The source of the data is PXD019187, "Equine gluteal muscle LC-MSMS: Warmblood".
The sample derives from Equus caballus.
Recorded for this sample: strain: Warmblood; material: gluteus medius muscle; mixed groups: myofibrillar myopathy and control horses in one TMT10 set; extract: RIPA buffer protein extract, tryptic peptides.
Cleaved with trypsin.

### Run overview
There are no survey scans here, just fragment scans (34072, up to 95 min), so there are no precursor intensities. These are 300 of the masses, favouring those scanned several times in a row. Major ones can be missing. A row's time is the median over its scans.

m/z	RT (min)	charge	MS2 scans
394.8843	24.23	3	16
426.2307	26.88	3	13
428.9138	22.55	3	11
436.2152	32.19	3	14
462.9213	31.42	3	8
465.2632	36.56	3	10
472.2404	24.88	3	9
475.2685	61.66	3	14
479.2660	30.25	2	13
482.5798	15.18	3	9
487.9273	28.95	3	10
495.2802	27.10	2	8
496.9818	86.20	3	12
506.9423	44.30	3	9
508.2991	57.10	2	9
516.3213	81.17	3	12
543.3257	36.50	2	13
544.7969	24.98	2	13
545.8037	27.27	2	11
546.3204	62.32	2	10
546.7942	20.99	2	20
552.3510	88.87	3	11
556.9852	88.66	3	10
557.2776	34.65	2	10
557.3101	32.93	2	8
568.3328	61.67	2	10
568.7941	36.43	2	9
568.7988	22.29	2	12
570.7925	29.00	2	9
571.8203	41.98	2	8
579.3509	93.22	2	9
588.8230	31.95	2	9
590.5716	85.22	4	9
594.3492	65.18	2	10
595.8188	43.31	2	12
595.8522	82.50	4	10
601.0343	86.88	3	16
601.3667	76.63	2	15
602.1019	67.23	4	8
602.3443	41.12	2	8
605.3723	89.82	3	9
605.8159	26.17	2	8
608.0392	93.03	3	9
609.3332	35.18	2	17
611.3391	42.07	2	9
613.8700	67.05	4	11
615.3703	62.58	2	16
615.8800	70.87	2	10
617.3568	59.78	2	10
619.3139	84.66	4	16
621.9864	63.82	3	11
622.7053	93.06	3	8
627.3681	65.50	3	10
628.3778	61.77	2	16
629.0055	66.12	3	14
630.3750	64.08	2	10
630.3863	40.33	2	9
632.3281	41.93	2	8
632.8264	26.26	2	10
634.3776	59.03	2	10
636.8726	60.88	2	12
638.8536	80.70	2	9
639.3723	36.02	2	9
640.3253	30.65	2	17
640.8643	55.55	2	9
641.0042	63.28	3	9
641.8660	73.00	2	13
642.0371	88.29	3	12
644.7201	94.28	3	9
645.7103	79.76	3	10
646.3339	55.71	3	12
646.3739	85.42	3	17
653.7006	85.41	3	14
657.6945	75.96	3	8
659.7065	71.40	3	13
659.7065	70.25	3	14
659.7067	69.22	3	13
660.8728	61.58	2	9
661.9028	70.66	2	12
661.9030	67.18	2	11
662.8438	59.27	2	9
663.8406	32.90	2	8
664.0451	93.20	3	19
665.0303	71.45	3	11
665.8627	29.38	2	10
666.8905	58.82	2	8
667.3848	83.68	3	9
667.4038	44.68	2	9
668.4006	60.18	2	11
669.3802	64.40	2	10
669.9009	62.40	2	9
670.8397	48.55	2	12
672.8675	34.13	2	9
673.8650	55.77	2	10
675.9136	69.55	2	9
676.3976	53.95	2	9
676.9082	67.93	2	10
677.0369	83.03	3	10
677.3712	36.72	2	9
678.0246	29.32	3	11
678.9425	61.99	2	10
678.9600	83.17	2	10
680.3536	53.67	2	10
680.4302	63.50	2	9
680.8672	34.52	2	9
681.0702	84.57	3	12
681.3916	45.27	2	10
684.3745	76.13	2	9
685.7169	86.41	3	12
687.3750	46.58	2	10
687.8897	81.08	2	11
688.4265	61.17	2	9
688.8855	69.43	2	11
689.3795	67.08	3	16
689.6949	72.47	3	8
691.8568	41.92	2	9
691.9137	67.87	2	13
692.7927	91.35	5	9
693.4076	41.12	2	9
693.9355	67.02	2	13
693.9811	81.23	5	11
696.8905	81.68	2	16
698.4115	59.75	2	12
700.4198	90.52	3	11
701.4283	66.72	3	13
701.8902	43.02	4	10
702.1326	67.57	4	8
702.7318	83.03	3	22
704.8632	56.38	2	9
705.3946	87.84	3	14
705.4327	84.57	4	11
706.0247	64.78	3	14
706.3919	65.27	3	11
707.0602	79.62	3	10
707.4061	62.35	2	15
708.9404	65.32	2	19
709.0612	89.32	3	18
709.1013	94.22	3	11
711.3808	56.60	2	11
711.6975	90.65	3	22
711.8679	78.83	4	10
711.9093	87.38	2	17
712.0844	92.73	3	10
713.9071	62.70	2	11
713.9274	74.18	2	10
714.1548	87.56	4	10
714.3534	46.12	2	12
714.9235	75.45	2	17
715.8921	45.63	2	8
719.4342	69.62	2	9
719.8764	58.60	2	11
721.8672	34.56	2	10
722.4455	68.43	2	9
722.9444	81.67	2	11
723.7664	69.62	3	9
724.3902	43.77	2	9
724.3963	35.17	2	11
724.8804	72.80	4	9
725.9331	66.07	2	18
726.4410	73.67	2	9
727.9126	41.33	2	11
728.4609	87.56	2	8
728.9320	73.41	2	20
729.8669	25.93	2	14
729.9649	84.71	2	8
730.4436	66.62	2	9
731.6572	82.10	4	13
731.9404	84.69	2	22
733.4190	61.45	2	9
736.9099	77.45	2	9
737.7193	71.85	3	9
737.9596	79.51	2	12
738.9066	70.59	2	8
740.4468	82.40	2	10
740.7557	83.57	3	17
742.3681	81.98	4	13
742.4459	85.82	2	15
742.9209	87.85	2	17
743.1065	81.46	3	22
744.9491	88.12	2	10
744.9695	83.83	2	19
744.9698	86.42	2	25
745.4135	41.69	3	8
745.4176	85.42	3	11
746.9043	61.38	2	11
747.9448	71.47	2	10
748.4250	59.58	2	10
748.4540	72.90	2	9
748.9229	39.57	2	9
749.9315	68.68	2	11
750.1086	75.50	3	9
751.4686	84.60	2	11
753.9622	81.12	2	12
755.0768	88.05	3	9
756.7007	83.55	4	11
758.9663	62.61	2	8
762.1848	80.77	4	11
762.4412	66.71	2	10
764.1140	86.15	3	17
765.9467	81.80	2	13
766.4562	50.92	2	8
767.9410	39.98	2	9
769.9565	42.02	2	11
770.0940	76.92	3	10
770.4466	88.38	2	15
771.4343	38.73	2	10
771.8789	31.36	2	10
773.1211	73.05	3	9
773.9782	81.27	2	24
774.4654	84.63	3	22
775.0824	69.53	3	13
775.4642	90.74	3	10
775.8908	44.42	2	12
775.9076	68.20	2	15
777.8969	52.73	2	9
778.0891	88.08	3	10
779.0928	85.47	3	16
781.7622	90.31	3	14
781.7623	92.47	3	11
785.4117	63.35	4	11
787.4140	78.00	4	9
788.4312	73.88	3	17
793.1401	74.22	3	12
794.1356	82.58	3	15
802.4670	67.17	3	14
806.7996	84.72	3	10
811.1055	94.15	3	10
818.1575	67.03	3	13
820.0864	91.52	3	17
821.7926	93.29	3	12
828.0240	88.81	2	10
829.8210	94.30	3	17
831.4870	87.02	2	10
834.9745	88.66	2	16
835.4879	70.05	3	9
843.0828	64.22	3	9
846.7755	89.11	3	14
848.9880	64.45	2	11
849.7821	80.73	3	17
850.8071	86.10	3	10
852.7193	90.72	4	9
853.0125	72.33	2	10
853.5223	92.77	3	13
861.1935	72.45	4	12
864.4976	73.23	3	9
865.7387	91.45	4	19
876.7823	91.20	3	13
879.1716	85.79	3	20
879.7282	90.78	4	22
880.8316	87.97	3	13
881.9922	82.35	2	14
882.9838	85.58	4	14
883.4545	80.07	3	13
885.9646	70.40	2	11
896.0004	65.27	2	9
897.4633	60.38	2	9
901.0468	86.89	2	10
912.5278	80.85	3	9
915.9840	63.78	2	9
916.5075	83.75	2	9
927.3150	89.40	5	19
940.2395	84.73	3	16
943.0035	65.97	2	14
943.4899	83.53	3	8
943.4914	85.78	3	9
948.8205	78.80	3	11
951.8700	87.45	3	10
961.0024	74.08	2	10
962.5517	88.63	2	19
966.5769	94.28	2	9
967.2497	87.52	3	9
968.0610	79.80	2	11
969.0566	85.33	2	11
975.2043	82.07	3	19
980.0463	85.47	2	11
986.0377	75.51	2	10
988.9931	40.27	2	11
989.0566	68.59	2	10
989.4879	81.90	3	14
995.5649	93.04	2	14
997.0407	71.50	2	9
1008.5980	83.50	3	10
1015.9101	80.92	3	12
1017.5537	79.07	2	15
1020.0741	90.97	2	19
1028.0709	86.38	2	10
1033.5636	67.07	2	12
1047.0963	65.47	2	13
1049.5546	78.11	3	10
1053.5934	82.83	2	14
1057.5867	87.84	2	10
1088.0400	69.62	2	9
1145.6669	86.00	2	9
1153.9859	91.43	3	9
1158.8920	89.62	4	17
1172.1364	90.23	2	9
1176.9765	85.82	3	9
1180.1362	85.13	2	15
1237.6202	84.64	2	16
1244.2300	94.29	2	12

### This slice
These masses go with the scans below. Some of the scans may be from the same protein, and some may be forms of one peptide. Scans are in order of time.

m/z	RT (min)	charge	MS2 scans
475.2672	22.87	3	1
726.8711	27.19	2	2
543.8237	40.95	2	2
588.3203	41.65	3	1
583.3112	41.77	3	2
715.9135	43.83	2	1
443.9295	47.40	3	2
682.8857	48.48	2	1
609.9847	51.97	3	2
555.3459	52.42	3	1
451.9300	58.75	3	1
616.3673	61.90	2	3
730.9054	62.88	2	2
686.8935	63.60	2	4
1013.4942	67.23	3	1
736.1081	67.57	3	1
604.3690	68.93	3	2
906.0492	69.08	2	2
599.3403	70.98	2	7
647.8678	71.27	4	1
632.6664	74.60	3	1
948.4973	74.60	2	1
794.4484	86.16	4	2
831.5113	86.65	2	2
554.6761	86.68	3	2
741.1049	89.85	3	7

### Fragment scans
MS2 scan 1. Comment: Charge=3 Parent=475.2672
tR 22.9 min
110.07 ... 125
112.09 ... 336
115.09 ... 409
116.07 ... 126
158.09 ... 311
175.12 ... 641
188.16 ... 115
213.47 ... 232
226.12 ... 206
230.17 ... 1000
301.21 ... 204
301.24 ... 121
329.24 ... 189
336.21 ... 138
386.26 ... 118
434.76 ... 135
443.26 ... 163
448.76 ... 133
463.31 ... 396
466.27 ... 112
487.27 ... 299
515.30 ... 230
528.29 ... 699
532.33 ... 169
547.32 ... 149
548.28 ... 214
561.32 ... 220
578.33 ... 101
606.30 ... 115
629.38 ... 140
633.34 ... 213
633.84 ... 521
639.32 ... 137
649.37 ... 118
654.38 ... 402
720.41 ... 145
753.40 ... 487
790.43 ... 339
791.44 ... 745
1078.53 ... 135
Matched peaks: 175.12 = y1, 528.29 = y5, 753.40 = y7, 548.28 = y10(2+), 329.24 = b1, 386.26 = b2, 515.30 = b3, 336.21 = b4(2+), 448.76 = b6(2+), 561.32 = b8(2+), 158.09 = y1-17, 639.32 = y6-17, 1078.53 = y10-17, 654.38 = b4-17, 301.24 = a1, 112.09 = R-17 immonium, 230.17 = intact tag
ID: [+229.1629]-VGERPQPQAGR
Estimated confidence: 99%
Also possible: -
Source protein: Collagen alpha-1(I) chain (A0A3Q2LD69)

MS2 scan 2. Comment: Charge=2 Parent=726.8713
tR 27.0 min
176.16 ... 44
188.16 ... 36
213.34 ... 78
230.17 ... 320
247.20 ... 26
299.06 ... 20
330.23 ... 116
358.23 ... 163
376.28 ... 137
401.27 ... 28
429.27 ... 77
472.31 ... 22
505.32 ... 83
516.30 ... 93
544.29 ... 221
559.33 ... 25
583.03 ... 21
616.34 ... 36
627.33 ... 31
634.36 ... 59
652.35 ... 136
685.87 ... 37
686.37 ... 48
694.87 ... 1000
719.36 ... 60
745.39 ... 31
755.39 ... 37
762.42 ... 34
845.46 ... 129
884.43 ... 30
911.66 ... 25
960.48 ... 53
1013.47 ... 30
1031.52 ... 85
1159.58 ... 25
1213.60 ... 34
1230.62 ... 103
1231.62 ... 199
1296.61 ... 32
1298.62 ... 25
Matched peaks: 376.28 = y1, 505.32 = y2, 634.36 = y3, 762.42 = y4, 358.23 = b1, 429.27 = b2, 544.29 = b3, 745.39 = y4-17, 845.46 = y5-64, 960.48 = y6-64, 1031.52 = y7-64, 627.33 = b4-64, 755.39 = b5-64, 884.43 = b6-64, 1013.47 = b7-64, 330.23 = a1, 401.27 = a2, 516.30 = a3, 694.87 = parent-64(2+), 230.17 = intact tag
ID: [+229.1629]-QADM[+15.9949]QEEK[+229.1629]
Estimated confidence: 99%
Also possible: -
Source protein: Aminopeptidase (NPEPPS, A0A5F5PJE0)

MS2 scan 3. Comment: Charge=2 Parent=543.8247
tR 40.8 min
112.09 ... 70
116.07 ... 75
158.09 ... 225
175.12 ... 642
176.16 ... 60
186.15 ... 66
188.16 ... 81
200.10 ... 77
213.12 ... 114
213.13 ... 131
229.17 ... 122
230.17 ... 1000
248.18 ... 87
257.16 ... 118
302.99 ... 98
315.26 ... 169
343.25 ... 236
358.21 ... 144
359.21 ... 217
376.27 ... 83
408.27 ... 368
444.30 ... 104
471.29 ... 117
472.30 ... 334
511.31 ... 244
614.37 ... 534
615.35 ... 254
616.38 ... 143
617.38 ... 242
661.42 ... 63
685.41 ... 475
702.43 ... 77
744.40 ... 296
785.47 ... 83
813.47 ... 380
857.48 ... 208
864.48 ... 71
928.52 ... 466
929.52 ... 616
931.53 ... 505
Matched peaks: 175.12 = y1, 615.35 = y6, 744.40 = y7, 343.25 = b1, 472.30 = b2, 614.37 = b4, 685.41 = b5, 813.47 = b6, 158.09 = y1-17, 257.16 = y2-17, 315.26 = a1, 444.30 = a2, 785.47 = a6, 200.10 = AQ internal, 112.09 = R-17 immonium, 230.17 = intact tag
ID: [+229.1629]-LEAAAQVR
Estimated confidence: 99%
Also possible: -
Source protein: Aminopeptidase (NPEPPS, A0A5F5PJE0)

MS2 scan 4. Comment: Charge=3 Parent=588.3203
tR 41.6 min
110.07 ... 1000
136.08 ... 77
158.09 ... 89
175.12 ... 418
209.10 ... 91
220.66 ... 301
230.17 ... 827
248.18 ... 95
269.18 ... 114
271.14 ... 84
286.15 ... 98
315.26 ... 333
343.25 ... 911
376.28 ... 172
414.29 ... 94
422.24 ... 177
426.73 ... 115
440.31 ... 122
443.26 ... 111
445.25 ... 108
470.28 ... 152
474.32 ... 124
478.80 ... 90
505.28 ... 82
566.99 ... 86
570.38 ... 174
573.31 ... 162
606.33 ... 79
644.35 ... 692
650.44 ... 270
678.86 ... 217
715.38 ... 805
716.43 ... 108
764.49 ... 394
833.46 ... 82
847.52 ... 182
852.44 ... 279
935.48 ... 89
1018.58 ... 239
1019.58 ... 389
Matched peaks: 175.12 = y1, 445.25 = y4, 573.31 = y5, 644.35 = y6, 715.38 = y7, 852.44 = y8, 426.73 = y8(2+), 343.25 = b1, 440.31 = b2, 650.44 = b4, 764.49 = b5, 158.09 = y1-17, 286.15 = y2-17, 935.48 = y9-64, 847.52 = b6-64, 315.26 = a1, 566.99 = parent-64(3+), 209.10 = HA internal, 271.14 = AAQ internal, 422.24 = PPLN internal, 110.07 = H immonium, 230.17 = intact tag
ID: [+229.1629]-IPPLNM[+15.9949]HAAQAAQR
Estimated confidence: 99%
Also possible: -
Source protein: Collagen alpha-1(I) chain (A0A3Q2LD69)

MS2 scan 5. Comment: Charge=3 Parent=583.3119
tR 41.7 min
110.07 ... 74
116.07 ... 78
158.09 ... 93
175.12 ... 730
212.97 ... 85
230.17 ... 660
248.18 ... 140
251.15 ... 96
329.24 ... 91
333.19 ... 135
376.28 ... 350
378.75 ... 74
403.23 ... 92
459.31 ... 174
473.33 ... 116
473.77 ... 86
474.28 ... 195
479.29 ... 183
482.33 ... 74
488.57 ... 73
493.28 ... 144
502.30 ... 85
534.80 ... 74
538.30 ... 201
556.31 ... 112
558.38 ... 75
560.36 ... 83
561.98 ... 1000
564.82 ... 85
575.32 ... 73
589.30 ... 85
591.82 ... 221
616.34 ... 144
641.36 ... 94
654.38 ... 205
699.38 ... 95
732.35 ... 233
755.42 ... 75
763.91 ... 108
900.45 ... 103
Matched peaks: 175.12 = y1, 403.23 = y3, 502.30 = y4, 616.34 = y5, 251.15 = b2(2+), 493.28 = b7(2+), 158.09 = y1-17, 699.38 = y6-64, 900.45 = y8-64, 654.38 = b4-17, 561.98 = parent-64(3+), 230.17 = intact tag
ID: [+229.1629]-DRVALSNM[+15.9949]NVIDR
Estimated confidence: 99%
Also possible: -
Source protein: Aminopeptidase (NPEPPS, A0A5F5PJE0)

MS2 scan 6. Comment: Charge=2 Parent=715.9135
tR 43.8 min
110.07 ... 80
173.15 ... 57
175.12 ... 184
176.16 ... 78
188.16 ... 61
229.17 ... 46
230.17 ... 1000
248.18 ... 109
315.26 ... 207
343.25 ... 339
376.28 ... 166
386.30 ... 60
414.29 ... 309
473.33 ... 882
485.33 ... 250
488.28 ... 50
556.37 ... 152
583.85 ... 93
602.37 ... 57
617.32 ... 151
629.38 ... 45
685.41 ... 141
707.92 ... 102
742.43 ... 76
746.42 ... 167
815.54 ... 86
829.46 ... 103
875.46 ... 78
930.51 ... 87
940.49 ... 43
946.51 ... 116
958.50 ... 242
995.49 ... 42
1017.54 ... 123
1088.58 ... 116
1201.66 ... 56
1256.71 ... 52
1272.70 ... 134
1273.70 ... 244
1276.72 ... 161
Matched peaks: 376.28 = y1, 473.33 = y2, 602.37 = y3, 746.42 = y5, 875.46 = y6, 946.51 = y7, 1017.54 = y8, 1088.58 = y9, 343.25 = b1, 414.29 = b2, 485.33 = b3, 556.37 = b4, 685.41 = b5, 742.43 = b6, 829.46 = b7, 958.50 = b8, 940.49 = b8-18, 315.26 = a1, 386.30 = a2, 930.51 = a8, 230.17 = intact tag
ID: [+229.1629]-LAAAEGSEPK[+229.1629]
Estimated confidence: 99%
Also possible: -
Source protein: Protein phosphatase 1 regulatory inhibitor subunit 2 (PPP1R2, F6QJ86)

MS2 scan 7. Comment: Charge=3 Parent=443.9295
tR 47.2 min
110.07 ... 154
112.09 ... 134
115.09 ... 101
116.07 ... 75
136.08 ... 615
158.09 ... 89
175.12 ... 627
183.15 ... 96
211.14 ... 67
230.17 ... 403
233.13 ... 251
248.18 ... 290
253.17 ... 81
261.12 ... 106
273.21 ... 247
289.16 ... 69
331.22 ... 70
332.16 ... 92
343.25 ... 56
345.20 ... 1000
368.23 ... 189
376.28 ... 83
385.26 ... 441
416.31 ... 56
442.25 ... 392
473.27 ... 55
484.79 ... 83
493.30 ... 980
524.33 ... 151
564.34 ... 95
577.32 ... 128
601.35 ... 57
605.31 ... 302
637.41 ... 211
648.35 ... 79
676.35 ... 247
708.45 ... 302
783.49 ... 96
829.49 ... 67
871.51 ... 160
Matched peaks: 175.12 = y1, 385.26 = y3, 493.30 = y8(2+), 345.20 = b1, 442.25 = b2, 605.31 = b3, 676.35 = b4, 473.27 = b6(2+), 158.09 = y1-17, 368.23 = y3-17, 524.33 = y4-17, 637.41 = y5-17, 708.45 = y6-17, 871.51 = y7-17, 484.79 = y8-17(2+), 577.32 = a3, 648.35 = a4, 183.15 = PL-28 internal, 211.14 = PL internal, 233.13 = PY-28 internal, 261.12 = PY internal, 332.16 = PYA internal, 601.35 = PYALR internal, 112.09 = R-17 immonium, 136.08 = Y immonium, 230.17 = intact tag
ID: [+229.1629]-DPYALRPLR
Estimated confidence: 99%
Also possible: -
Source protein: phosphorylase kinase (PHKG1, A0A9L0QY46)

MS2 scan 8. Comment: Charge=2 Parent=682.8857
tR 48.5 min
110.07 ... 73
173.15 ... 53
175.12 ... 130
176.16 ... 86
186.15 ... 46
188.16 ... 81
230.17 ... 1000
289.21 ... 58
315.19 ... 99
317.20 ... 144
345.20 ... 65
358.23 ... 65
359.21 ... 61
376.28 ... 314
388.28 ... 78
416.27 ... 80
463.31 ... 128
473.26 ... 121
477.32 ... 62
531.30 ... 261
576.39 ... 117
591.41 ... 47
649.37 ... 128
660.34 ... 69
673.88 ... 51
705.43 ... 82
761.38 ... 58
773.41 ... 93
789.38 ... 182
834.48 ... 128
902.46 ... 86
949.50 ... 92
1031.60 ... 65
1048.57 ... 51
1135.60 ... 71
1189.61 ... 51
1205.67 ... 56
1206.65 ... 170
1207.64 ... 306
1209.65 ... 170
Matched peaks: 376.28 = y1, 463.31 = y2, 576.39 = y3, 705.43 = y4, 834.48 = y5, 949.50 = y6, 1048.57 = y7, 317.20 = b1, 416.27 = b2, 531.30 = b3, 660.34 = b4, 789.38 = b5, 902.46 = b6, 289.21 = a1, 388.28 = a2, 761.38 = a5, 673.88 = parent-18(2+), 230.17 = intact tag
ID: [+229.1629]-SVDEELSK[+229.1629]
Estimated confidence: 99%
Also possible: -
Source protein: Protein phosphatase 1 regulatory inhibitor subunit 2 (PPP1R2, F6QJ86)

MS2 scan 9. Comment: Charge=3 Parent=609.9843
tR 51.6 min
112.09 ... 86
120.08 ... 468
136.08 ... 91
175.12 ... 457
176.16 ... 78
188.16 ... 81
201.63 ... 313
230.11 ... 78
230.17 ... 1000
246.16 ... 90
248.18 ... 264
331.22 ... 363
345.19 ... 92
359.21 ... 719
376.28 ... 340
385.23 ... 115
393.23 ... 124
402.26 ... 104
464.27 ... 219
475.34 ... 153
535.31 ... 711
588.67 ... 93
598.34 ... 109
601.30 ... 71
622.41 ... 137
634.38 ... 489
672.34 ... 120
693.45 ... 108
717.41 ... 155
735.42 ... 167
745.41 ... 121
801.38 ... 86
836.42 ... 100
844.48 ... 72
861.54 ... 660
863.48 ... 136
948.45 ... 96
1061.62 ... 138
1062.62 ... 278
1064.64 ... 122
Matched peaks: 175.12 = y1, 331.22 = y2, 402.26 = y3, 201.63 = y3(2+), 345.19 = y6(2+), 393.23 = b1, 464.27 = b2, 535.31 = b3, 634.38 = b4, 735.42 = b5, 863.48 = b6, 385.23 = y3-17, 601.30 = y5-17, 672.34 = y6-17, 801.38 = y7-17, 948.45 = y8-17, 717.41 = b5-18, 230.11 = TQ internal, 112.09 = R-17 immonium, 120.08 = F immonium, 136.08 = Y immonium, 230.17 = intact tag
ID: [+229.1629]-YAAVTQFEATDARR
Estimated confidence: 99%
Also possible: -
Source protein: Aminopeptidase (NPEPPS, A0A5F5PJE0)

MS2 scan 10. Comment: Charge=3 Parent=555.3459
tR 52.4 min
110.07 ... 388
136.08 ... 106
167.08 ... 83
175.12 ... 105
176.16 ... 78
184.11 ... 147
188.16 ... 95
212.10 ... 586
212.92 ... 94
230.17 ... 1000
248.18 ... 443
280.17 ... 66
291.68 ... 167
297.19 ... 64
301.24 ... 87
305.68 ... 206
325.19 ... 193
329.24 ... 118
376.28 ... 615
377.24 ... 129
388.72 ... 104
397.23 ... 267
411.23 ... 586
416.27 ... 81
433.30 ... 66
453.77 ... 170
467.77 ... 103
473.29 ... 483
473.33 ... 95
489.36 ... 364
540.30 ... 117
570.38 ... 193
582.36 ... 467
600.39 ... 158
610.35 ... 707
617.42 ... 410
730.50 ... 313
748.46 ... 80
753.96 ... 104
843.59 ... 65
Matched peaks: 376.28 = y1, 489.36 = y2, 617.42 = y3, 730.50 = y4, 843.59 = y5, 329.24 = b1, 416.27 = b2, 473.29 = b3, 610.35 = b4, 305.68 = b4(2+), 411.23 = b6(2+), 467.77 = b7(2+), 600.39 = y3-17, 301.24 = a1, 582.36 = a4, 184.11 = PN-28 internal, 212.10 = PN internal, 325.19 = PNI internal, 110.07 = H immonium, 230.17 = intact tag
ID: [+229.1629]-VSGHPNIIQLK[+229.1629]
Estimated confidence: 99%
Also possible: -
Source protein: phosphorylase kinase (PHKG1, A0A9L0QY46)

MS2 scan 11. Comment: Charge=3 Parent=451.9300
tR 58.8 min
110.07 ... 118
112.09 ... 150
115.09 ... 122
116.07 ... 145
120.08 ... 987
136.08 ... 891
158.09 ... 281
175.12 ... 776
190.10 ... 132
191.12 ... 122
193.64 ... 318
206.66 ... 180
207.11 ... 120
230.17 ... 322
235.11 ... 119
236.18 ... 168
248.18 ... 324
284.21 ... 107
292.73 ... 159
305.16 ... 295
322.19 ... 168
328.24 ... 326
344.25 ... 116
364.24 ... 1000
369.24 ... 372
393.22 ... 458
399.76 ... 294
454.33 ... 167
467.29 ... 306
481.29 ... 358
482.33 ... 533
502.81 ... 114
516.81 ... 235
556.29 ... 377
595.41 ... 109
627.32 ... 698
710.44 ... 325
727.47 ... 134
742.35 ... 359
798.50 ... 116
Matched peaks: 175.12 = y1, 322.19 = y2, 393.22 = y3, 556.29 = y4, 627.32 = y5, 742.35 = y6, 193.64 = b1(2+), 727.47 = b4, 364.24 = b4(2+), 798.50 = b5, 399.76 = b5(2+), 481.29 = b6(2+), 516.81 = b7(2+), 158.09 = y1-17, 305.16 = y2-17, 482.33 = b2-17, 595.41 = b3-17, 710.44 = b4-17, 207.11 = AY-28 internal, 235.11 = AY internal, 112.09 = R-17 immonium, 120.08 = F immonium, 136.08 = Y immonium, 230.17 = intact tag
ID: [+229.1629]-RLIDAYAFR
Estimated confidence: 99%
Also possible: -
Source protein: phosphorylase kinase (PHKG1, A0A9L0QY46)

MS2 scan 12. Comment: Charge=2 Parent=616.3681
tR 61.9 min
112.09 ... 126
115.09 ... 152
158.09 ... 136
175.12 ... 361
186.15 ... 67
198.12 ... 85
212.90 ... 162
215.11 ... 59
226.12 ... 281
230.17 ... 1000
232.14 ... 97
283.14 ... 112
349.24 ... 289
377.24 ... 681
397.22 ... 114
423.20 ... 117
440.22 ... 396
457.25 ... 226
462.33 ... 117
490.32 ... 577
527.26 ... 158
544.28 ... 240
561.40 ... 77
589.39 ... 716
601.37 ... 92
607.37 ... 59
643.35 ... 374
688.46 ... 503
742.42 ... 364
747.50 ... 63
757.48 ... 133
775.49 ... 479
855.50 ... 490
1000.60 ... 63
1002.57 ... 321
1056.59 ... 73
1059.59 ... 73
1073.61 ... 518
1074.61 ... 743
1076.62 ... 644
Matched peaks: 175.12 = y1, 232.14 = y2, 457.25 = y4, 544.28 = y5, 643.35 = y6, 742.42 = y7, 855.50 = y8, 377.24 = b1, 490.32 = b2, 589.39 = b3, 688.46 = b4, 775.49 = b5, 1000.60 = b7, 158.09 = y1-17, 215.11 = y2-17, 440.22 = y4-17, 527.26 = y5-17, 757.48 = b5-18, 349.24 = a1, 462.33 = a2, 561.40 = a3, 747.50 = a5, 607.37 = parent-18(2+), 198.12 = PQ-28 internal, 226.12 = PQ internal, 283.14 = PQG internal, 112.09 = R-17 immonium, 230.17 = intact tag
ID: [+229.1629]-FLVVSPQGR
Estimated confidence: 99%
Also possible: -
Source protein: phosphorylase kinase (PHKG1, A0A9L0QY46)

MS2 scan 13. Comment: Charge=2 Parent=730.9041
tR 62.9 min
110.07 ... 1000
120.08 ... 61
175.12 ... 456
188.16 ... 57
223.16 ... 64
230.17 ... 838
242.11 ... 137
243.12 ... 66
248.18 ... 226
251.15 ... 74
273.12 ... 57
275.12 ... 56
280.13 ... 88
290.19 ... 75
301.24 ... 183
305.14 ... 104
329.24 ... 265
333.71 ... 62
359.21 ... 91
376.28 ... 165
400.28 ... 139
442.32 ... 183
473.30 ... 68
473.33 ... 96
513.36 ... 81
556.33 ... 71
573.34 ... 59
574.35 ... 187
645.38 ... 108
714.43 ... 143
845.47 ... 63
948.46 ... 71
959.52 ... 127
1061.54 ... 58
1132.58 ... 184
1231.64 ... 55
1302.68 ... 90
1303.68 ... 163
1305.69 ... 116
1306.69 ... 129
Matched peaks: 175.12 = y1, 948.46 = y8, 1061.54 = y9, 1132.58 = y10, 329.24 = b1, 400.28 = b2, 513.36 = b3, 714.43 = b5, 845.47 = b6, 959.52 = b7, 273.12 = y2-17, 301.24 = a1, 230.17 = intact tag
ID: [+229.1629]-VALSNMNVIDR
Estimated confidence: 99%
Also possible: -
Source protein: Aminopeptidase (NPEPPS, A0A5F5PJE0)

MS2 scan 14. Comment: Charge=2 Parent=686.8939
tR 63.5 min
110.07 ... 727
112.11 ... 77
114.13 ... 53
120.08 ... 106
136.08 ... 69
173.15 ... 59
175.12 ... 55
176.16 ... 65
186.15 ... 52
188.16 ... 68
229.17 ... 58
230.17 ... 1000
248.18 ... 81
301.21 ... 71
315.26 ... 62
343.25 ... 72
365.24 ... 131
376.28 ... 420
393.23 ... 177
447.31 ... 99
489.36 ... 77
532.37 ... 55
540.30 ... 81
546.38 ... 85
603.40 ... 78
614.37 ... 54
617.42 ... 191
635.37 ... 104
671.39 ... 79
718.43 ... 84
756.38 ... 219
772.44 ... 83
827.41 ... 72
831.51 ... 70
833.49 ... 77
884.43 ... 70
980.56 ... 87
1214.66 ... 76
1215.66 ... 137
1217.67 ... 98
Matched peaks: 376.28 = y1, 489.36 = y2, 546.38 = y3, 617.42 = y4, 833.49 = y6, 980.56 = y7, 393.23 = b1, 540.30 = b2, 756.38 = b4, 827.41 = b5, 884.43 = b6, 365.24 = a1, 120.08 = F immonium, 136.08 = Y immonium, 230.17 = intact tag
ID: [+229.1629]-YFTDAGLK[+229.1629]
Estimated confidence: 99%
Also possible: -
Source protein: eIF5-mimic protein 1 (BZW2, A0A3Q2HTZ8)

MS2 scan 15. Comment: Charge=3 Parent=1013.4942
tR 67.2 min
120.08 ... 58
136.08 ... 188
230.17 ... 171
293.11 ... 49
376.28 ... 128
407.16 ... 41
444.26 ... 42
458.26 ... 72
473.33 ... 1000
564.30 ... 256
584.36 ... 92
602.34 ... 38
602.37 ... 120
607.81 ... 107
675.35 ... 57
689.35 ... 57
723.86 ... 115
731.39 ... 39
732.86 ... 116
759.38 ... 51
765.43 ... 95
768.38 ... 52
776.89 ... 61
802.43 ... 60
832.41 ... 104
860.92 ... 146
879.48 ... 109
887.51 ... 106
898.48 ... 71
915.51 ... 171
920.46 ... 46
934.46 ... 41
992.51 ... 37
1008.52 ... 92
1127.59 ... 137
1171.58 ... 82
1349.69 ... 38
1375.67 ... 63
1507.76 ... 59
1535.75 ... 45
Matched peaks: 376.28 = y1, 473.33 = y2, 602.37 = y3, 765.43 = y4, 879.48 = y5, 1008.52 = y6, 1171.58 = y7, 1375.67 = y9, 602.34 = b3, 731.39 = b4, 802.43 = b5, 915.51 = b6, 458.26 = b6(2+), 1127.59 = b8, 564.30 = b8(2+), 607.81 = b9(2+), 689.35 = b10(2+), 732.86 = b11(2+), 1535.75 = b12, 768.38 = b12(2+), 832.41 = b13(2+), 860.92 = b14(2+), 934.46 = b15(2+), 584.36 = y3-18, 898.48 = b6-17, 723.86 = b11-18(2+), 759.38 = b12-18(2+), 887.51 = a6, 1507.76 = a12, 293.11 = YE internal, 407.16 = YEN internal, 120.08 = F immonium, 136.08 = Y immonium, 230.17 = intact tag
ID: [+229.1629]-TRDEALPDSYSAQGFYENYEPK[+229.1629]
Estimated confidence: 99%
Also possible: -
Source protein: phosphorylase kinase (PHKG1, A0A9L0QY46)

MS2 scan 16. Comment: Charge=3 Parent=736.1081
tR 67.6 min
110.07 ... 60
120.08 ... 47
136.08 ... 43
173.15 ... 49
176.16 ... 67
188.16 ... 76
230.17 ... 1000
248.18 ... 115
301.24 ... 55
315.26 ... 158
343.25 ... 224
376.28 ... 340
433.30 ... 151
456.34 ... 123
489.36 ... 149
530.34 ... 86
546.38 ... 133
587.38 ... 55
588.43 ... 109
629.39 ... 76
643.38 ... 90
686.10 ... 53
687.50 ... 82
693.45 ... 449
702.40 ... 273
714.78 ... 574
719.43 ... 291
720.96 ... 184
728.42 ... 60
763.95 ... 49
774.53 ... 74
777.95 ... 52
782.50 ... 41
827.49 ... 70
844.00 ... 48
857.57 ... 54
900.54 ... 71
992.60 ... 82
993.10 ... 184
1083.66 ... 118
Matched peaks: 376.28 = y1, 489.36 = y2, 588.43 = y3, 687.50 = y4, 774.53 = y5, 343.25 = b1, 456.34 = b2, 587.38 = b3, 702.40 = b4, 530.34 = b5(2+), 643.38 = b7(2+), 857.57 = y6-64, 1083.66 = y8-64, 315.26 = a1, 714.78 = parent-64(3+), 230.17 = intact tag
ID: [+229.1629]-ILMDK[+229.1629]PEM[+15.9949]SVVLK[+229.1629]
Estimated confidence: 99%
Also possible: -
Source protein: Aminopeptidase (NPEPPS, A0A5F5PJE0)

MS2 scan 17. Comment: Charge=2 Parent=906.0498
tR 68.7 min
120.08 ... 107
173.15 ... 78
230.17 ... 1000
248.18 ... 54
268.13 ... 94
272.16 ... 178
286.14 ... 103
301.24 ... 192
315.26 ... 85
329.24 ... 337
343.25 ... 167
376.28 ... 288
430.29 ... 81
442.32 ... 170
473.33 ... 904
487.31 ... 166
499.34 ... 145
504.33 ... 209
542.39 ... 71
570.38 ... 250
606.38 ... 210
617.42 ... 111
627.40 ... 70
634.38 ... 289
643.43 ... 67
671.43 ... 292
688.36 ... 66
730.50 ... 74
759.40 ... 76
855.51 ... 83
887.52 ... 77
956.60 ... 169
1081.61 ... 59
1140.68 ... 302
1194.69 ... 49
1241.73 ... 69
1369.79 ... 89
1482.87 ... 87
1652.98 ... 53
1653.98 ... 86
Matched peaks: 376.28 = y1, 504.33 = y2, 617.42 = y3, 730.50 = y4, 956.60 = y6, 1140.68 = y8, 1241.73 = y9, 1369.79 = y11, 1482.87 = y12, 329.24 = b1, 442.32 = b2, 499.34 = b3, 570.38 = b4, 671.43 = b5, 855.51 = b7, 1081.61 = b9, 1194.69 = b10, 487.31 = y2-17, 301.24 = a1, 542.39 = a4, 643.43 = a5, 268.13 = TPS-18 internal, 286.14 = TPS internal, 230.17 = intact tag
ID: [+229.1629]-VLGATPSPELIQK[+229.1629]
Estimated confidence: 99%
Also possible: -
Source protein: Aminopeptidase (NPEPPS, A0A5F5PJE0)

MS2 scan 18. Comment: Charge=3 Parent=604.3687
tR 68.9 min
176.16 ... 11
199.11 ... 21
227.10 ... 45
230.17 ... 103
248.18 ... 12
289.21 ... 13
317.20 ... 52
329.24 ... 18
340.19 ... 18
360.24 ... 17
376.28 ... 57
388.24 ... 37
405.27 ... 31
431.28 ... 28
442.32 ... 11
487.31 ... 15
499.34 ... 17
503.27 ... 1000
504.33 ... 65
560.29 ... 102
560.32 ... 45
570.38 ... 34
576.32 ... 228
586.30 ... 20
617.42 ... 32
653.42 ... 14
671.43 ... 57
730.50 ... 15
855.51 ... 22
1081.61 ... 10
Same neutral mass as scan 17, in a different charge state and at about the same time. The peaks in common include that scan's b4, b5, b7, b9, y1, y2, y3 and y4.
Matched peaks: 376.28 = y1, 504.33 = y2, 617.42 = y3, 730.50 = y4, 329.24 = b1, 442.32 = b2, 499.34 = b3, 570.38 = b4, 671.43 = b5, 855.51 = b7, 1081.61 = b9, 487.31 = y2-17, 653.42 = b5-18, 230.17 = intact tag
ID: [+229.1629]-VLGATPSPELIQK[+229.1629]
Estimated confidence: 99%
Also possible: -
Source protein: Aminopeptidase (NPEPPS, A0A5F5PJE0)

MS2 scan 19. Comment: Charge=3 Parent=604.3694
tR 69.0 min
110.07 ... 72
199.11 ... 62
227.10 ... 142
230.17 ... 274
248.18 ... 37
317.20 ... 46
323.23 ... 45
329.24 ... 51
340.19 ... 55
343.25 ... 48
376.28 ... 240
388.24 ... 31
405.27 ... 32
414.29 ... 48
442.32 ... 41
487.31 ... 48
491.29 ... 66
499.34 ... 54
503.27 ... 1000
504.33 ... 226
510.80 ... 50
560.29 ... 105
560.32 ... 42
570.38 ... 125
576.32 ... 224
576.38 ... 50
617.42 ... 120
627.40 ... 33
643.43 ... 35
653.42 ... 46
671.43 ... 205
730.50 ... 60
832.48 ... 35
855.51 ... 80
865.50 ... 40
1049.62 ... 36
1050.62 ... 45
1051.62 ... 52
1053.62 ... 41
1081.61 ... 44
The same neutral mass as scan 17, in a different charge state and at about the same time. Shared peaks include scan 17's b4, b5, b7, b9, y1, y2, y3 and y4.
Matched peaks: 376.28 = y1, 504.33 = y2, 617.42 = y3, 730.50 = y4, 329.24 = b1, 442.32 = b2, 499.34 = b3, 570.38 = b4, 671.43 = b5, 855.51 = b7, 1081.61 = b9, 487.31 = y2-17, 653.42 = b5-18, 643.43 = a5, 340.19 = PEL internal, 230.17 = intact tag
ID: [+229.1629]-VLGATPSPELIQK[+229.1629]
Estimated confidence: 99%
Also possible: -
Source protein: Aminopeptidase (NPEPPS, A0A5F5PJE0)

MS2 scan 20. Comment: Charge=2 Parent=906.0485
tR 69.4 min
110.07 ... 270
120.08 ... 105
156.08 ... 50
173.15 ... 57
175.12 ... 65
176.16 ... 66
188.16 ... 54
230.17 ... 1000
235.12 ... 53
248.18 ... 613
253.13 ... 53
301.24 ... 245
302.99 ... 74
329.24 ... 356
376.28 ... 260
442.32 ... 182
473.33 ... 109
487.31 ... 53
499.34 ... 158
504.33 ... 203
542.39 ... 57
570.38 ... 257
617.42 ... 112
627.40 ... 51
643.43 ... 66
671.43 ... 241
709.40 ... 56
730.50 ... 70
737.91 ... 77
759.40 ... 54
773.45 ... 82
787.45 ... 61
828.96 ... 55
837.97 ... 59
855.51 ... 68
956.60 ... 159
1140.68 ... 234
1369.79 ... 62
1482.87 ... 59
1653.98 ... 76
Same neutral mass as scan 18, in a different charge state. Shared peaks include scan 18's b3, b4, b5, b7, y1, y2, y3 and y4.
Matched peaks: 376.28 = y1, 504.33 = y2, 617.42 = y3, 730.50 = y4, 956.60 = y6, 1140.68 = y8, 1369.79 = y11, 1482.87 = y12, 329.24 = b1, 442.32 = b2, 499.34 = b3, 570.38 = b4, 671.43 = b5, 855.51 = b7, 487.31 = y2-17, 301.24 = a1, 542.39 = a4, 643.43 = a5, 230.17 = intact tag
ID: [+229.1629]-VLGATPSPELIQK[+229.1629]
Estimated confidence: 99%
Also possible: -
Source protein: Aminopeptidase (NPEPPS, A0A5F5PJE0)

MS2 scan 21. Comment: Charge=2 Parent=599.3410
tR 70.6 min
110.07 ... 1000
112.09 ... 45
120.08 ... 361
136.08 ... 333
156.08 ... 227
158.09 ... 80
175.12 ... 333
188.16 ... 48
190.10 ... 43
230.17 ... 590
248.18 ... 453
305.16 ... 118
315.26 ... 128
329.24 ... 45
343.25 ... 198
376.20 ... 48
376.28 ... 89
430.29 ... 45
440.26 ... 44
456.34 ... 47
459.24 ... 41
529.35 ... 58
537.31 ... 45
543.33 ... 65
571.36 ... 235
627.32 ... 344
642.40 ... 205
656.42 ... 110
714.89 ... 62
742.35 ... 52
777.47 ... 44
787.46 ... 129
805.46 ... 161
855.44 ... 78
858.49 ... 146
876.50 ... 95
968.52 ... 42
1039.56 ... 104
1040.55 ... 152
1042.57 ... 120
Compared with scan 11, this peptide measures about 156.10 Da lighter. The peaks in common include that scan's y1, y5 and y6. Shifted by that mass: that scan's b4 to 571.36 (b3 here), b5 to 642.40 (b4 here).
Matched peaks: 175.12 = y1, 627.32 = y5, 742.35 = y6, 855.44 = y7, 343.25 = b1, 456.34 = b2, 571.36 = b3, 642.40 = b4, 805.46 = b5, 876.50 = b6, 158.09 = y1-17, 305.16 = y2-17, 376.20 = y3-17, 787.46 = b5-18, 858.49 = b6-18, 315.26 = a1, 777.47 = a5, 112.09 = R-17 immonium, 120.08 = F immonium, 136.08 = Y immonium, 230.17 = intact tag
ID: [+229.1629]-LIDAYAFR
Estimated confidence: 99%
Also possible: -
Source protein: phosphorylase kinase (PHKG1, A0A9L0QY46)

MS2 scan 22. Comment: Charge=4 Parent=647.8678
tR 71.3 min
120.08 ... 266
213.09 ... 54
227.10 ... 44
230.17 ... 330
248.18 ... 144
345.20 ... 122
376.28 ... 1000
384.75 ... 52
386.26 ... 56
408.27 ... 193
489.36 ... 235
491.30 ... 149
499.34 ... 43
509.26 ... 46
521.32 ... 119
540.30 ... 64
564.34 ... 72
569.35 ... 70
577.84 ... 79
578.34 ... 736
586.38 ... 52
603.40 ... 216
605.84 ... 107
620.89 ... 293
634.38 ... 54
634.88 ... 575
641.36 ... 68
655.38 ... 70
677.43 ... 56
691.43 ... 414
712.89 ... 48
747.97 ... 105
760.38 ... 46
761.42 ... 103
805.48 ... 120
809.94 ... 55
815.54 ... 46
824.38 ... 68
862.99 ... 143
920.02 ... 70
Matched peaks: 376.28 = y1, 489.36 = y2, 603.40 = y3, 345.20 = b1, 815.54 = b3, 408.27 = b3(2+), 521.32 = b5(2+), 578.34 = b6(2+), 634.88 = b7(2+), 691.43 = b8(2+), 747.97 = b9(2+), 805.48 = b10(2+), 862.99 = b11(2+), 920.02 = b12(2+), 586.38 = y3-17, 227.10 = PE internal, 230.17 = intact tag
ID: [+229.1629]-DLK[+229.1629]PENILLDDNM[+15.9949]NIK[+229.1629]
Estimated confidence: 99%
Also possible: -
Source protein: phosphorylase kinase (PHKG1, A0A9L0QY46)

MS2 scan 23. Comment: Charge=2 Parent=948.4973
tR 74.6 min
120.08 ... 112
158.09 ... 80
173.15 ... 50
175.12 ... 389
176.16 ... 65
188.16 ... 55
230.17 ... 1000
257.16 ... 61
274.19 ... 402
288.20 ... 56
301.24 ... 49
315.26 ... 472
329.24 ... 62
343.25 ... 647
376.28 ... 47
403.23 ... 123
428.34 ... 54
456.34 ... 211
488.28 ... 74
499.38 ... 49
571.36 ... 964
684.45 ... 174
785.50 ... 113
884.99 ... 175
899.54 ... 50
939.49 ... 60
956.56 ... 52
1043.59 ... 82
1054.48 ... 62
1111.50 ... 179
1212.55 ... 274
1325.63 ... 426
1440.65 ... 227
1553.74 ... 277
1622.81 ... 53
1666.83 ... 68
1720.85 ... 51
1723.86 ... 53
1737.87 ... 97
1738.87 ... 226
Matched peaks: 175.12 = y1, 274.19 = y2, 403.23 = y3, 1054.48 = y10, 1111.50 = y11, 1212.55 = y12, 1325.63 = y13, 1440.65 = y14, 1553.74 = y15, 343.25 = b1, 456.34 = b2, 571.36 = b3, 684.45 = b4, 785.50 = b5, 899.54 = b7, 956.56 = b8, 1043.59 = b9, 1622.81 = b14, 158.09 = y1-17, 257.16 = y2-17, 315.26 = a1, 428.34 = a2, 939.49 = parent-18(2+), 120.08 = F immonium, 230.17 = intact tag
ID: [+229.1629]-IIDITGGGSFSSEEVR
Estimated confidence: 99%
Also possible: -
Source protein: phosphorylase kinase (PHKG1, A0A9L0QY46)

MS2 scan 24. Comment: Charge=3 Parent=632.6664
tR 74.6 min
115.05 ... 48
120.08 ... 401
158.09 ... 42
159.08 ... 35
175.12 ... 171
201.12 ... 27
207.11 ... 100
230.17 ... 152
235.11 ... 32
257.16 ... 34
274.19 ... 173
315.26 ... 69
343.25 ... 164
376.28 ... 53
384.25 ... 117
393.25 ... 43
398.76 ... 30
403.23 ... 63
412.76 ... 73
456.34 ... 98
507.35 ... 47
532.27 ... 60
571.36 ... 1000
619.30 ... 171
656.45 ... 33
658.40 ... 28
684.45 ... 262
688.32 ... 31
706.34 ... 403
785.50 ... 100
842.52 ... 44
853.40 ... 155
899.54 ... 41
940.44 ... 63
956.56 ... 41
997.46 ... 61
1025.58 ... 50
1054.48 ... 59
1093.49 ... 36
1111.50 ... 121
The same neutral mass as scan 23, in a different charge state and at about the same time. The peaks in common include scan 23's b5, b7, b8, y1, y2, y3, y10 and y11.
Matched peaks: 175.12 = y1, 274.19 = y2, 403.23 = y3, 532.27 = y4, 619.30 = y5, 706.34 = y6, 853.40 = y7, 940.44 = y8, 997.46 = y9, 1054.48 = y10, 1111.50 = y11, 343.25 = b1, 456.34 = b2, 571.36 = b3, 684.45 = b4, 785.50 = b5, 842.52 = b6, 899.54 = b7, 956.56 = b8, 158.09 = y1-17, 257.16 = y2-17, 688.32 = y6-18, 1093.49 = y11-18, 1025.58 = b9-18, 315.26 = a1, 656.45 = a4, 115.05 = GG internal, 159.08 = TG internal, 207.11 = SF-28 internal, 235.11 = SF internal, 120.08 = F immonium, 230.17 = intact tag
ID: [+229.1629]-IIDITGGGSFSSEEVR
Estimated confidence: 99%
Also possible: -
Source protein: phosphorylase kinase (PHKG1, A0A9L0QY46)

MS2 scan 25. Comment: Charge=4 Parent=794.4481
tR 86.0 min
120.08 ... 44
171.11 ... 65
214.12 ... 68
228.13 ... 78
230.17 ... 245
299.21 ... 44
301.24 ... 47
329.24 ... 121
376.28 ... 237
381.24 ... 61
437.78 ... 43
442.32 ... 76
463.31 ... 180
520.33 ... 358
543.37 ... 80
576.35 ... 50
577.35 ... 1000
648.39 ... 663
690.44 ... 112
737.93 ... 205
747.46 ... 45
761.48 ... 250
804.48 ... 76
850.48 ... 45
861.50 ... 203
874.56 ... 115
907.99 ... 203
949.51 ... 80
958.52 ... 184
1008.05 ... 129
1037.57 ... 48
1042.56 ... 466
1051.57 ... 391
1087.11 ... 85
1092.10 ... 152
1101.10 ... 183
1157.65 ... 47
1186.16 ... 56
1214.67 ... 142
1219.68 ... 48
Matched peaks: 376.28 = y1, 463.31 = y2, 520.33 = y3, 577.35 = y4, 648.39 = y5, 747.46 = y6, 804.48 = y7, 861.50 = y8, 949.51 = y26(3+), 329.24 = b1, 442.32 = b2, 543.37 = b3, 690.44 = b4, 761.48 = b5, 874.56 = b6, 1219.68 = b9, 737.93 = b11(2+), 850.48 = b13(2+), 907.99 = b14(2+), 958.52 = b15(2+), 1008.05 = b16(2+), 1051.57 = b17(2+), 1101.10 = b18(2+), 1157.65 = b19(2+), 1186.16 = b20(2+), 1214.67 = b21(2+), 1042.56 = b17-18(2+), 1092.10 = b18-18(2+), 301.24 = a1, 171.11 = IG internal, 214.12 = GGV internal, 228.13 = IGG internal, 120.08 = F immonium, 230.17 = intact tag
ID: [+229.1629]-VLTFALSEEVRPQDTVSVIGGVAGGSK[+229.1629]
Estimated confidence: 99%
Also possible: -
Source protein: Aminopeptidase (NPEPPS, A0A5F5PJE0)

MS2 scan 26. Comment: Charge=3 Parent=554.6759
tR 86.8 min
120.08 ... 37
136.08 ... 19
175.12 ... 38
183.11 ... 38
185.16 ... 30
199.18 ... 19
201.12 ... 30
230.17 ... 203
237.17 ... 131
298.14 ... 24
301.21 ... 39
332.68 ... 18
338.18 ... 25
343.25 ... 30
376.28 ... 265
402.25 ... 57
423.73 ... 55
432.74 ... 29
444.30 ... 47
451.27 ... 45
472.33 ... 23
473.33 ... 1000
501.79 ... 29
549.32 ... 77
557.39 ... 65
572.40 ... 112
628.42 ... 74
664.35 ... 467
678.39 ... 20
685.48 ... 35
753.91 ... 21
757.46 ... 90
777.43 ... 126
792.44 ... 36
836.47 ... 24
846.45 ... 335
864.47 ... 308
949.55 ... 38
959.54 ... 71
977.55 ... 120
Matched peaks: 376.28 = y1, 473.33 = y2, 237.17 = y2(2+), 572.40 = y3, 685.48 = y4, 301.21 = b1, 402.25 = b2, 549.32 = b3, 664.35 = b4, 777.43 = b5, 864.47 = b6, 977.55 = b7, 846.45 = b6-18, 959.54 = b7-18, 836.47 = a6, 949.55 = a7, 183.11 = IS-18 internal, 201.12 = IS internal, 120.08 = F immonium, 230.17 = intact tag
ID: [+229.1629]-ATFDISLIVPK[+229.1629]
Estimated confidence: 99%
Also possible: -
Source protein: Aminopeptidase (NPEPPS, A0A5F5PJE0)
Apparently also in the isolation window: [+229.1629]-LTLAELNQVLYR, 3+, precursor 554.66. Ions: 175.12 = y1, 338.18 = y2, 444.30 = b2, 451.27 = y3, 557.39 = b3, 628.42 = b4, 678.39 = y5, 757.46 = b5, 792.44 = y6

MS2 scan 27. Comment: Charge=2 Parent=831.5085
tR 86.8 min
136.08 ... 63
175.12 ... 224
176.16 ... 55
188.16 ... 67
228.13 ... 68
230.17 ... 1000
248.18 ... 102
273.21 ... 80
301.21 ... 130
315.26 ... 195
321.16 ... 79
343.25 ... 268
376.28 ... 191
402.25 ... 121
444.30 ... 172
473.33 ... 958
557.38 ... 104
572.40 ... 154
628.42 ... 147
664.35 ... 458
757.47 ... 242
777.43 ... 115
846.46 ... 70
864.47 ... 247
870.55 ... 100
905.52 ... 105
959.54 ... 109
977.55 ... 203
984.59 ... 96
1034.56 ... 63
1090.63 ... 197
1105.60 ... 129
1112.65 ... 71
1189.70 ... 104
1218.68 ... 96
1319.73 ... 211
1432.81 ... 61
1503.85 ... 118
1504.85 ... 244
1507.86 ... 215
The same neutral mass as scan 26, in a different charge state and at about the same time. Shared peaks include scan 26's b2, b4, b5, b6, b7, y1, y2 and y3.
Matched peaks: 376.28 = y1, 473.33 = y2, 572.40 = y3, 301.21 = b1, 402.25 = b2, 664.35 = b4, 777.43 = b5, 864.47 = b6, 977.55 = b7, 1090.63 = b8, 1189.70 = b9, 846.46 = b6-18, 959.54 = b7-18, 273.21 = a1, 230.17 = intact tag
ID: [+229.1629]-ATFDISLIVPK[+229.1629]
Estimated confidence: 99%
Also possible: -
Source protein: Aminopeptidase (NPEPPS, A0A5F5PJE0)
Apparently also in the isolation window: [+229.1629]-LTLAELNQVLYR, 2+, precursor 831.49. Ions: 175.12 = y1, 444.30 = b2, 557.38 = b3, 628.42 = b4, 757.47 = b5, 870.55 = b6, 905.52 = y7, 984.59 = b7, 1034.56 = y8, 1105.60 = y9, 1112.65 = b8, 1218.68 = y10, 1319.73 = y11

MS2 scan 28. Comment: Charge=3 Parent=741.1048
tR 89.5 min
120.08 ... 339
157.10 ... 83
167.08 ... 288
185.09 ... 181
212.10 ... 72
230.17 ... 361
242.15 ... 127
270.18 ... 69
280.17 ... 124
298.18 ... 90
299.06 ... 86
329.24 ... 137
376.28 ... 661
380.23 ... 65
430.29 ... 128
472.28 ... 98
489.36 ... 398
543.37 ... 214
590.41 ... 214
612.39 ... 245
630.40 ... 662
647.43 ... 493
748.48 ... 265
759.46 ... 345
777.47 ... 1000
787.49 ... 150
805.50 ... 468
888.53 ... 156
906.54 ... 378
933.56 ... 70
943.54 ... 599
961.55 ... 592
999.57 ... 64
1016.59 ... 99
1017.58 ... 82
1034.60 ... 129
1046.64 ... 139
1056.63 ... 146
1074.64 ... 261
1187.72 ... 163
Matched peaks: 376.28 = y1, 489.36 = y2, 590.41 = y3, 647.43 = y4, 748.48 = y5, 805.50 = y6, 906.54 = y7, 1034.60 = y8, 329.24 = b1, 430.29 = b2, 543.37 = b3, 630.40 = b4, 777.47 = b5, 961.55 = b7, 1074.64 = b8, 1187.72 = b9, 787.49 = y6-18, 888.53 = y7-18, 1016.59 = y8-18, 1017.58 = y8-17, 612.39 = b4-18, 759.46 = b5-18, 943.54 = b7-18, 1056.63 = b8-18, 933.56 = a7, 1046.64 = a8, 157.10 = PS-28 internal, 167.08 = PS-18 internal, 185.09 = PS internal, 242.15 = LQ internal, 280.17 = PSI-18 internal, 298.18 = PSI internal, 120.08 = F immonium, 230.17 = intact tag
ID: [+229.1629]-VTLSFPSILQTGTGTLK[+229.1629]
Estimated confidence: 99%
Also possible: -
Source protein: Aminopeptidase (NPEPPS, A0A5F5PJE0)

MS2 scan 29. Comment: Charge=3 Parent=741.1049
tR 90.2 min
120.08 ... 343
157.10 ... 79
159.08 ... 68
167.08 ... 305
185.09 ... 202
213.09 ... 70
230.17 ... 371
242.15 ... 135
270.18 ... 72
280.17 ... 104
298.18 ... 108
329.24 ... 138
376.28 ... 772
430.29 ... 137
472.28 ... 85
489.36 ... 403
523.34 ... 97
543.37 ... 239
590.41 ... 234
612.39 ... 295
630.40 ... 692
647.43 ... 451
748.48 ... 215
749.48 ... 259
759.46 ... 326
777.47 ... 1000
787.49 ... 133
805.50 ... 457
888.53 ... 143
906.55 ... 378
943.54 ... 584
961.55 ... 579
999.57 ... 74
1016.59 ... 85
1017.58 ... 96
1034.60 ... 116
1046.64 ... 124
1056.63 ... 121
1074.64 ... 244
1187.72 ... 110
Same precursor as scan 28. The peaks in common include scan 28's y1, y2, y3, y4, y5, y6, y7 and y8.
Matched peaks: 376.28 = y1, 489.36 = y2, 590.41 = y3, 647.43 = y4, 748.48 = y5, 805.50 = y6, 906.55 = y7, 1034.60 = y8, 329.24 = b1, 430.29 = b2, 543.37 = b3, 630.40 = b4, 777.47 = b5, 961.55 = b7, 1074.64 = b8, 1187.72 = b9, 787.49 = y6-18, 888.53 = y7-18, 1016.59 = y8-18, 1017.58 = y8-17, 612.39 = b4-18, 759.46 = b5-18, 943.54 = b7-18, 1056.63 = b8-18, 749.48 = a5, 1046.64 = a8, 157.10 = PS-28 internal, 159.08 = TG internal, 167.08 = PS-18 internal, 185.09 = PS internal, 242.15 = LQ internal, 280.17 = PSI-18 internal, 298.18 = PSI internal, 120.08 = F immonium, 230.17 = intact tag
ID: [+229.1629]-VTLSFPSILQTGTGTLK[+229.1629]
Estimated confidence: 99%
Also possible: -
Source protein: Aminopeptidase (NPEPPS, A0A5F5PJE0)

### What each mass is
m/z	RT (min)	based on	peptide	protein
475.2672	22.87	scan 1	[+229.1629]-VGERPQPQAGR	Collagen alpha-1(I) chain (A0A3Q2LD69)
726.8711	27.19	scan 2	[+229.1629]-QADM[+15.9949]QEEK[+229.1629]	NPEPPS
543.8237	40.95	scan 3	[+229.1629]-LEAAAQVR	NPEPPS
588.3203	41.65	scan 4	[+229.1629]-IPPLNM[+15.9949]HAAQAAQR	Collagen alpha-1(I) chain (A0A3Q2LD69)
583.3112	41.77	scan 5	[+229.1629]-DRVALSNM[+15.9949]NVIDR	NPEPPS
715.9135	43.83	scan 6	[+229.1629]-LAAAEGSEPK[+229.1629]	PPP1R2
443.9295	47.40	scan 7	[+229.1629]-DPYALRPLR	PHKG1
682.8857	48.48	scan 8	[+229.1629]-SVDEELSK[+229.1629]	PPP1R2
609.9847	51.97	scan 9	[+229.1629]-YAAVTQFEATDARR	NPEPPS
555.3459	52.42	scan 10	[+229.1629]-VSGHPNIIQLK[+229.1629]	PHKG1
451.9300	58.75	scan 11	[+229.1629]-RLIDAYAFR	PHKG1
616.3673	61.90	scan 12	[+229.1629]-FLVVSPQGR	PHKG1
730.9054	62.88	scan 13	[+229.1629]-VALSNMNVIDR	NPEPPS
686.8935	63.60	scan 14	[+229.1629]-YFTDAGLK[+229.1629]	BZW2
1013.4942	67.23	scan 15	[+229.1629]-TRDEALPDSYSAQGFYENYEPK[+229.1629]	PHKG1
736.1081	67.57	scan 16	[+229.1629]-ILMDK[+229.1629]PEM[+15.9949]SVVLK[+229.1629]	NPEPPS
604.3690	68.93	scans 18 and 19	[+229.1629]-VLGATPSPELIQK[+229.1629]	NPEPPS
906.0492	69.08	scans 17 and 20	[+229.1629]-VLGATPSPELIQK[+229.1629]	NPEPPS
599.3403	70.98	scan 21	[+229.1629]-LIDAYAFR	PHKG1
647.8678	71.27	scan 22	[+229.1629]-DLK[+229.1629]PENILLDDNM[+15.9949]NIK[+229.1629]	PHKG1
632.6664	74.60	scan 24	[+229.1629]-IIDITGGGSFSSEEVR	PHKG1
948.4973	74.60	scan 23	[+229.1629]-IIDITGGGSFSSEEVR	PHKG1
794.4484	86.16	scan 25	[+229.1629]-VLTFALSEEVRPQDTVSVIGGVAGGSK[+229.1629]	NPEPPS
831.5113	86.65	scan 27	[+229.1629]-ATFDISLIVPK[+229.1629]	NPEPPS
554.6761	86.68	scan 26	[+229.1629]-ATFDISLIVPK[+229.1629]	NPEPPS
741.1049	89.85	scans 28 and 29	[+229.1629]-VTLSFPSILQTGTGTLK[+229.1629]	NPEPPS

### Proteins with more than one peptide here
- Scans 1 and 4: 2 peptides of Collagen alpha-1(I) chain (A0A3Q2LD69). These scans cover residues 545-558 and 1077-1087 of its 1337 residues.
- Scans 2, 3, 5, 9, 13, 16, 17, 18, 19, 20, 25, 26, 27, 28 and 29: 10 peptides of Aminopeptidase (NPEPPS, A0A5F5PJE0). These scans cover residues 122-129, 171-187, 215-228, 240-263, 601-613, 811-818 and 824-863 of its 961 residues.
- Scans 6 and 8: 2 peptides of Protein phosphatase 1 regulatory inhibitor subunit 2 (PPP1R2, F6QJ86). These scans cover residues 35-42 and 104-113 of its 206 residues.
- Scans 7, 10, 11, 12, 15, 21, 22, 23 and 24: 8 peptides of phosphorylase kinase (PHKG1, A0A9L0QY46). These scans cover residues 2-23, 50-65, 81-91, 150-165, 268-276 and 336-353 of its 379 residues.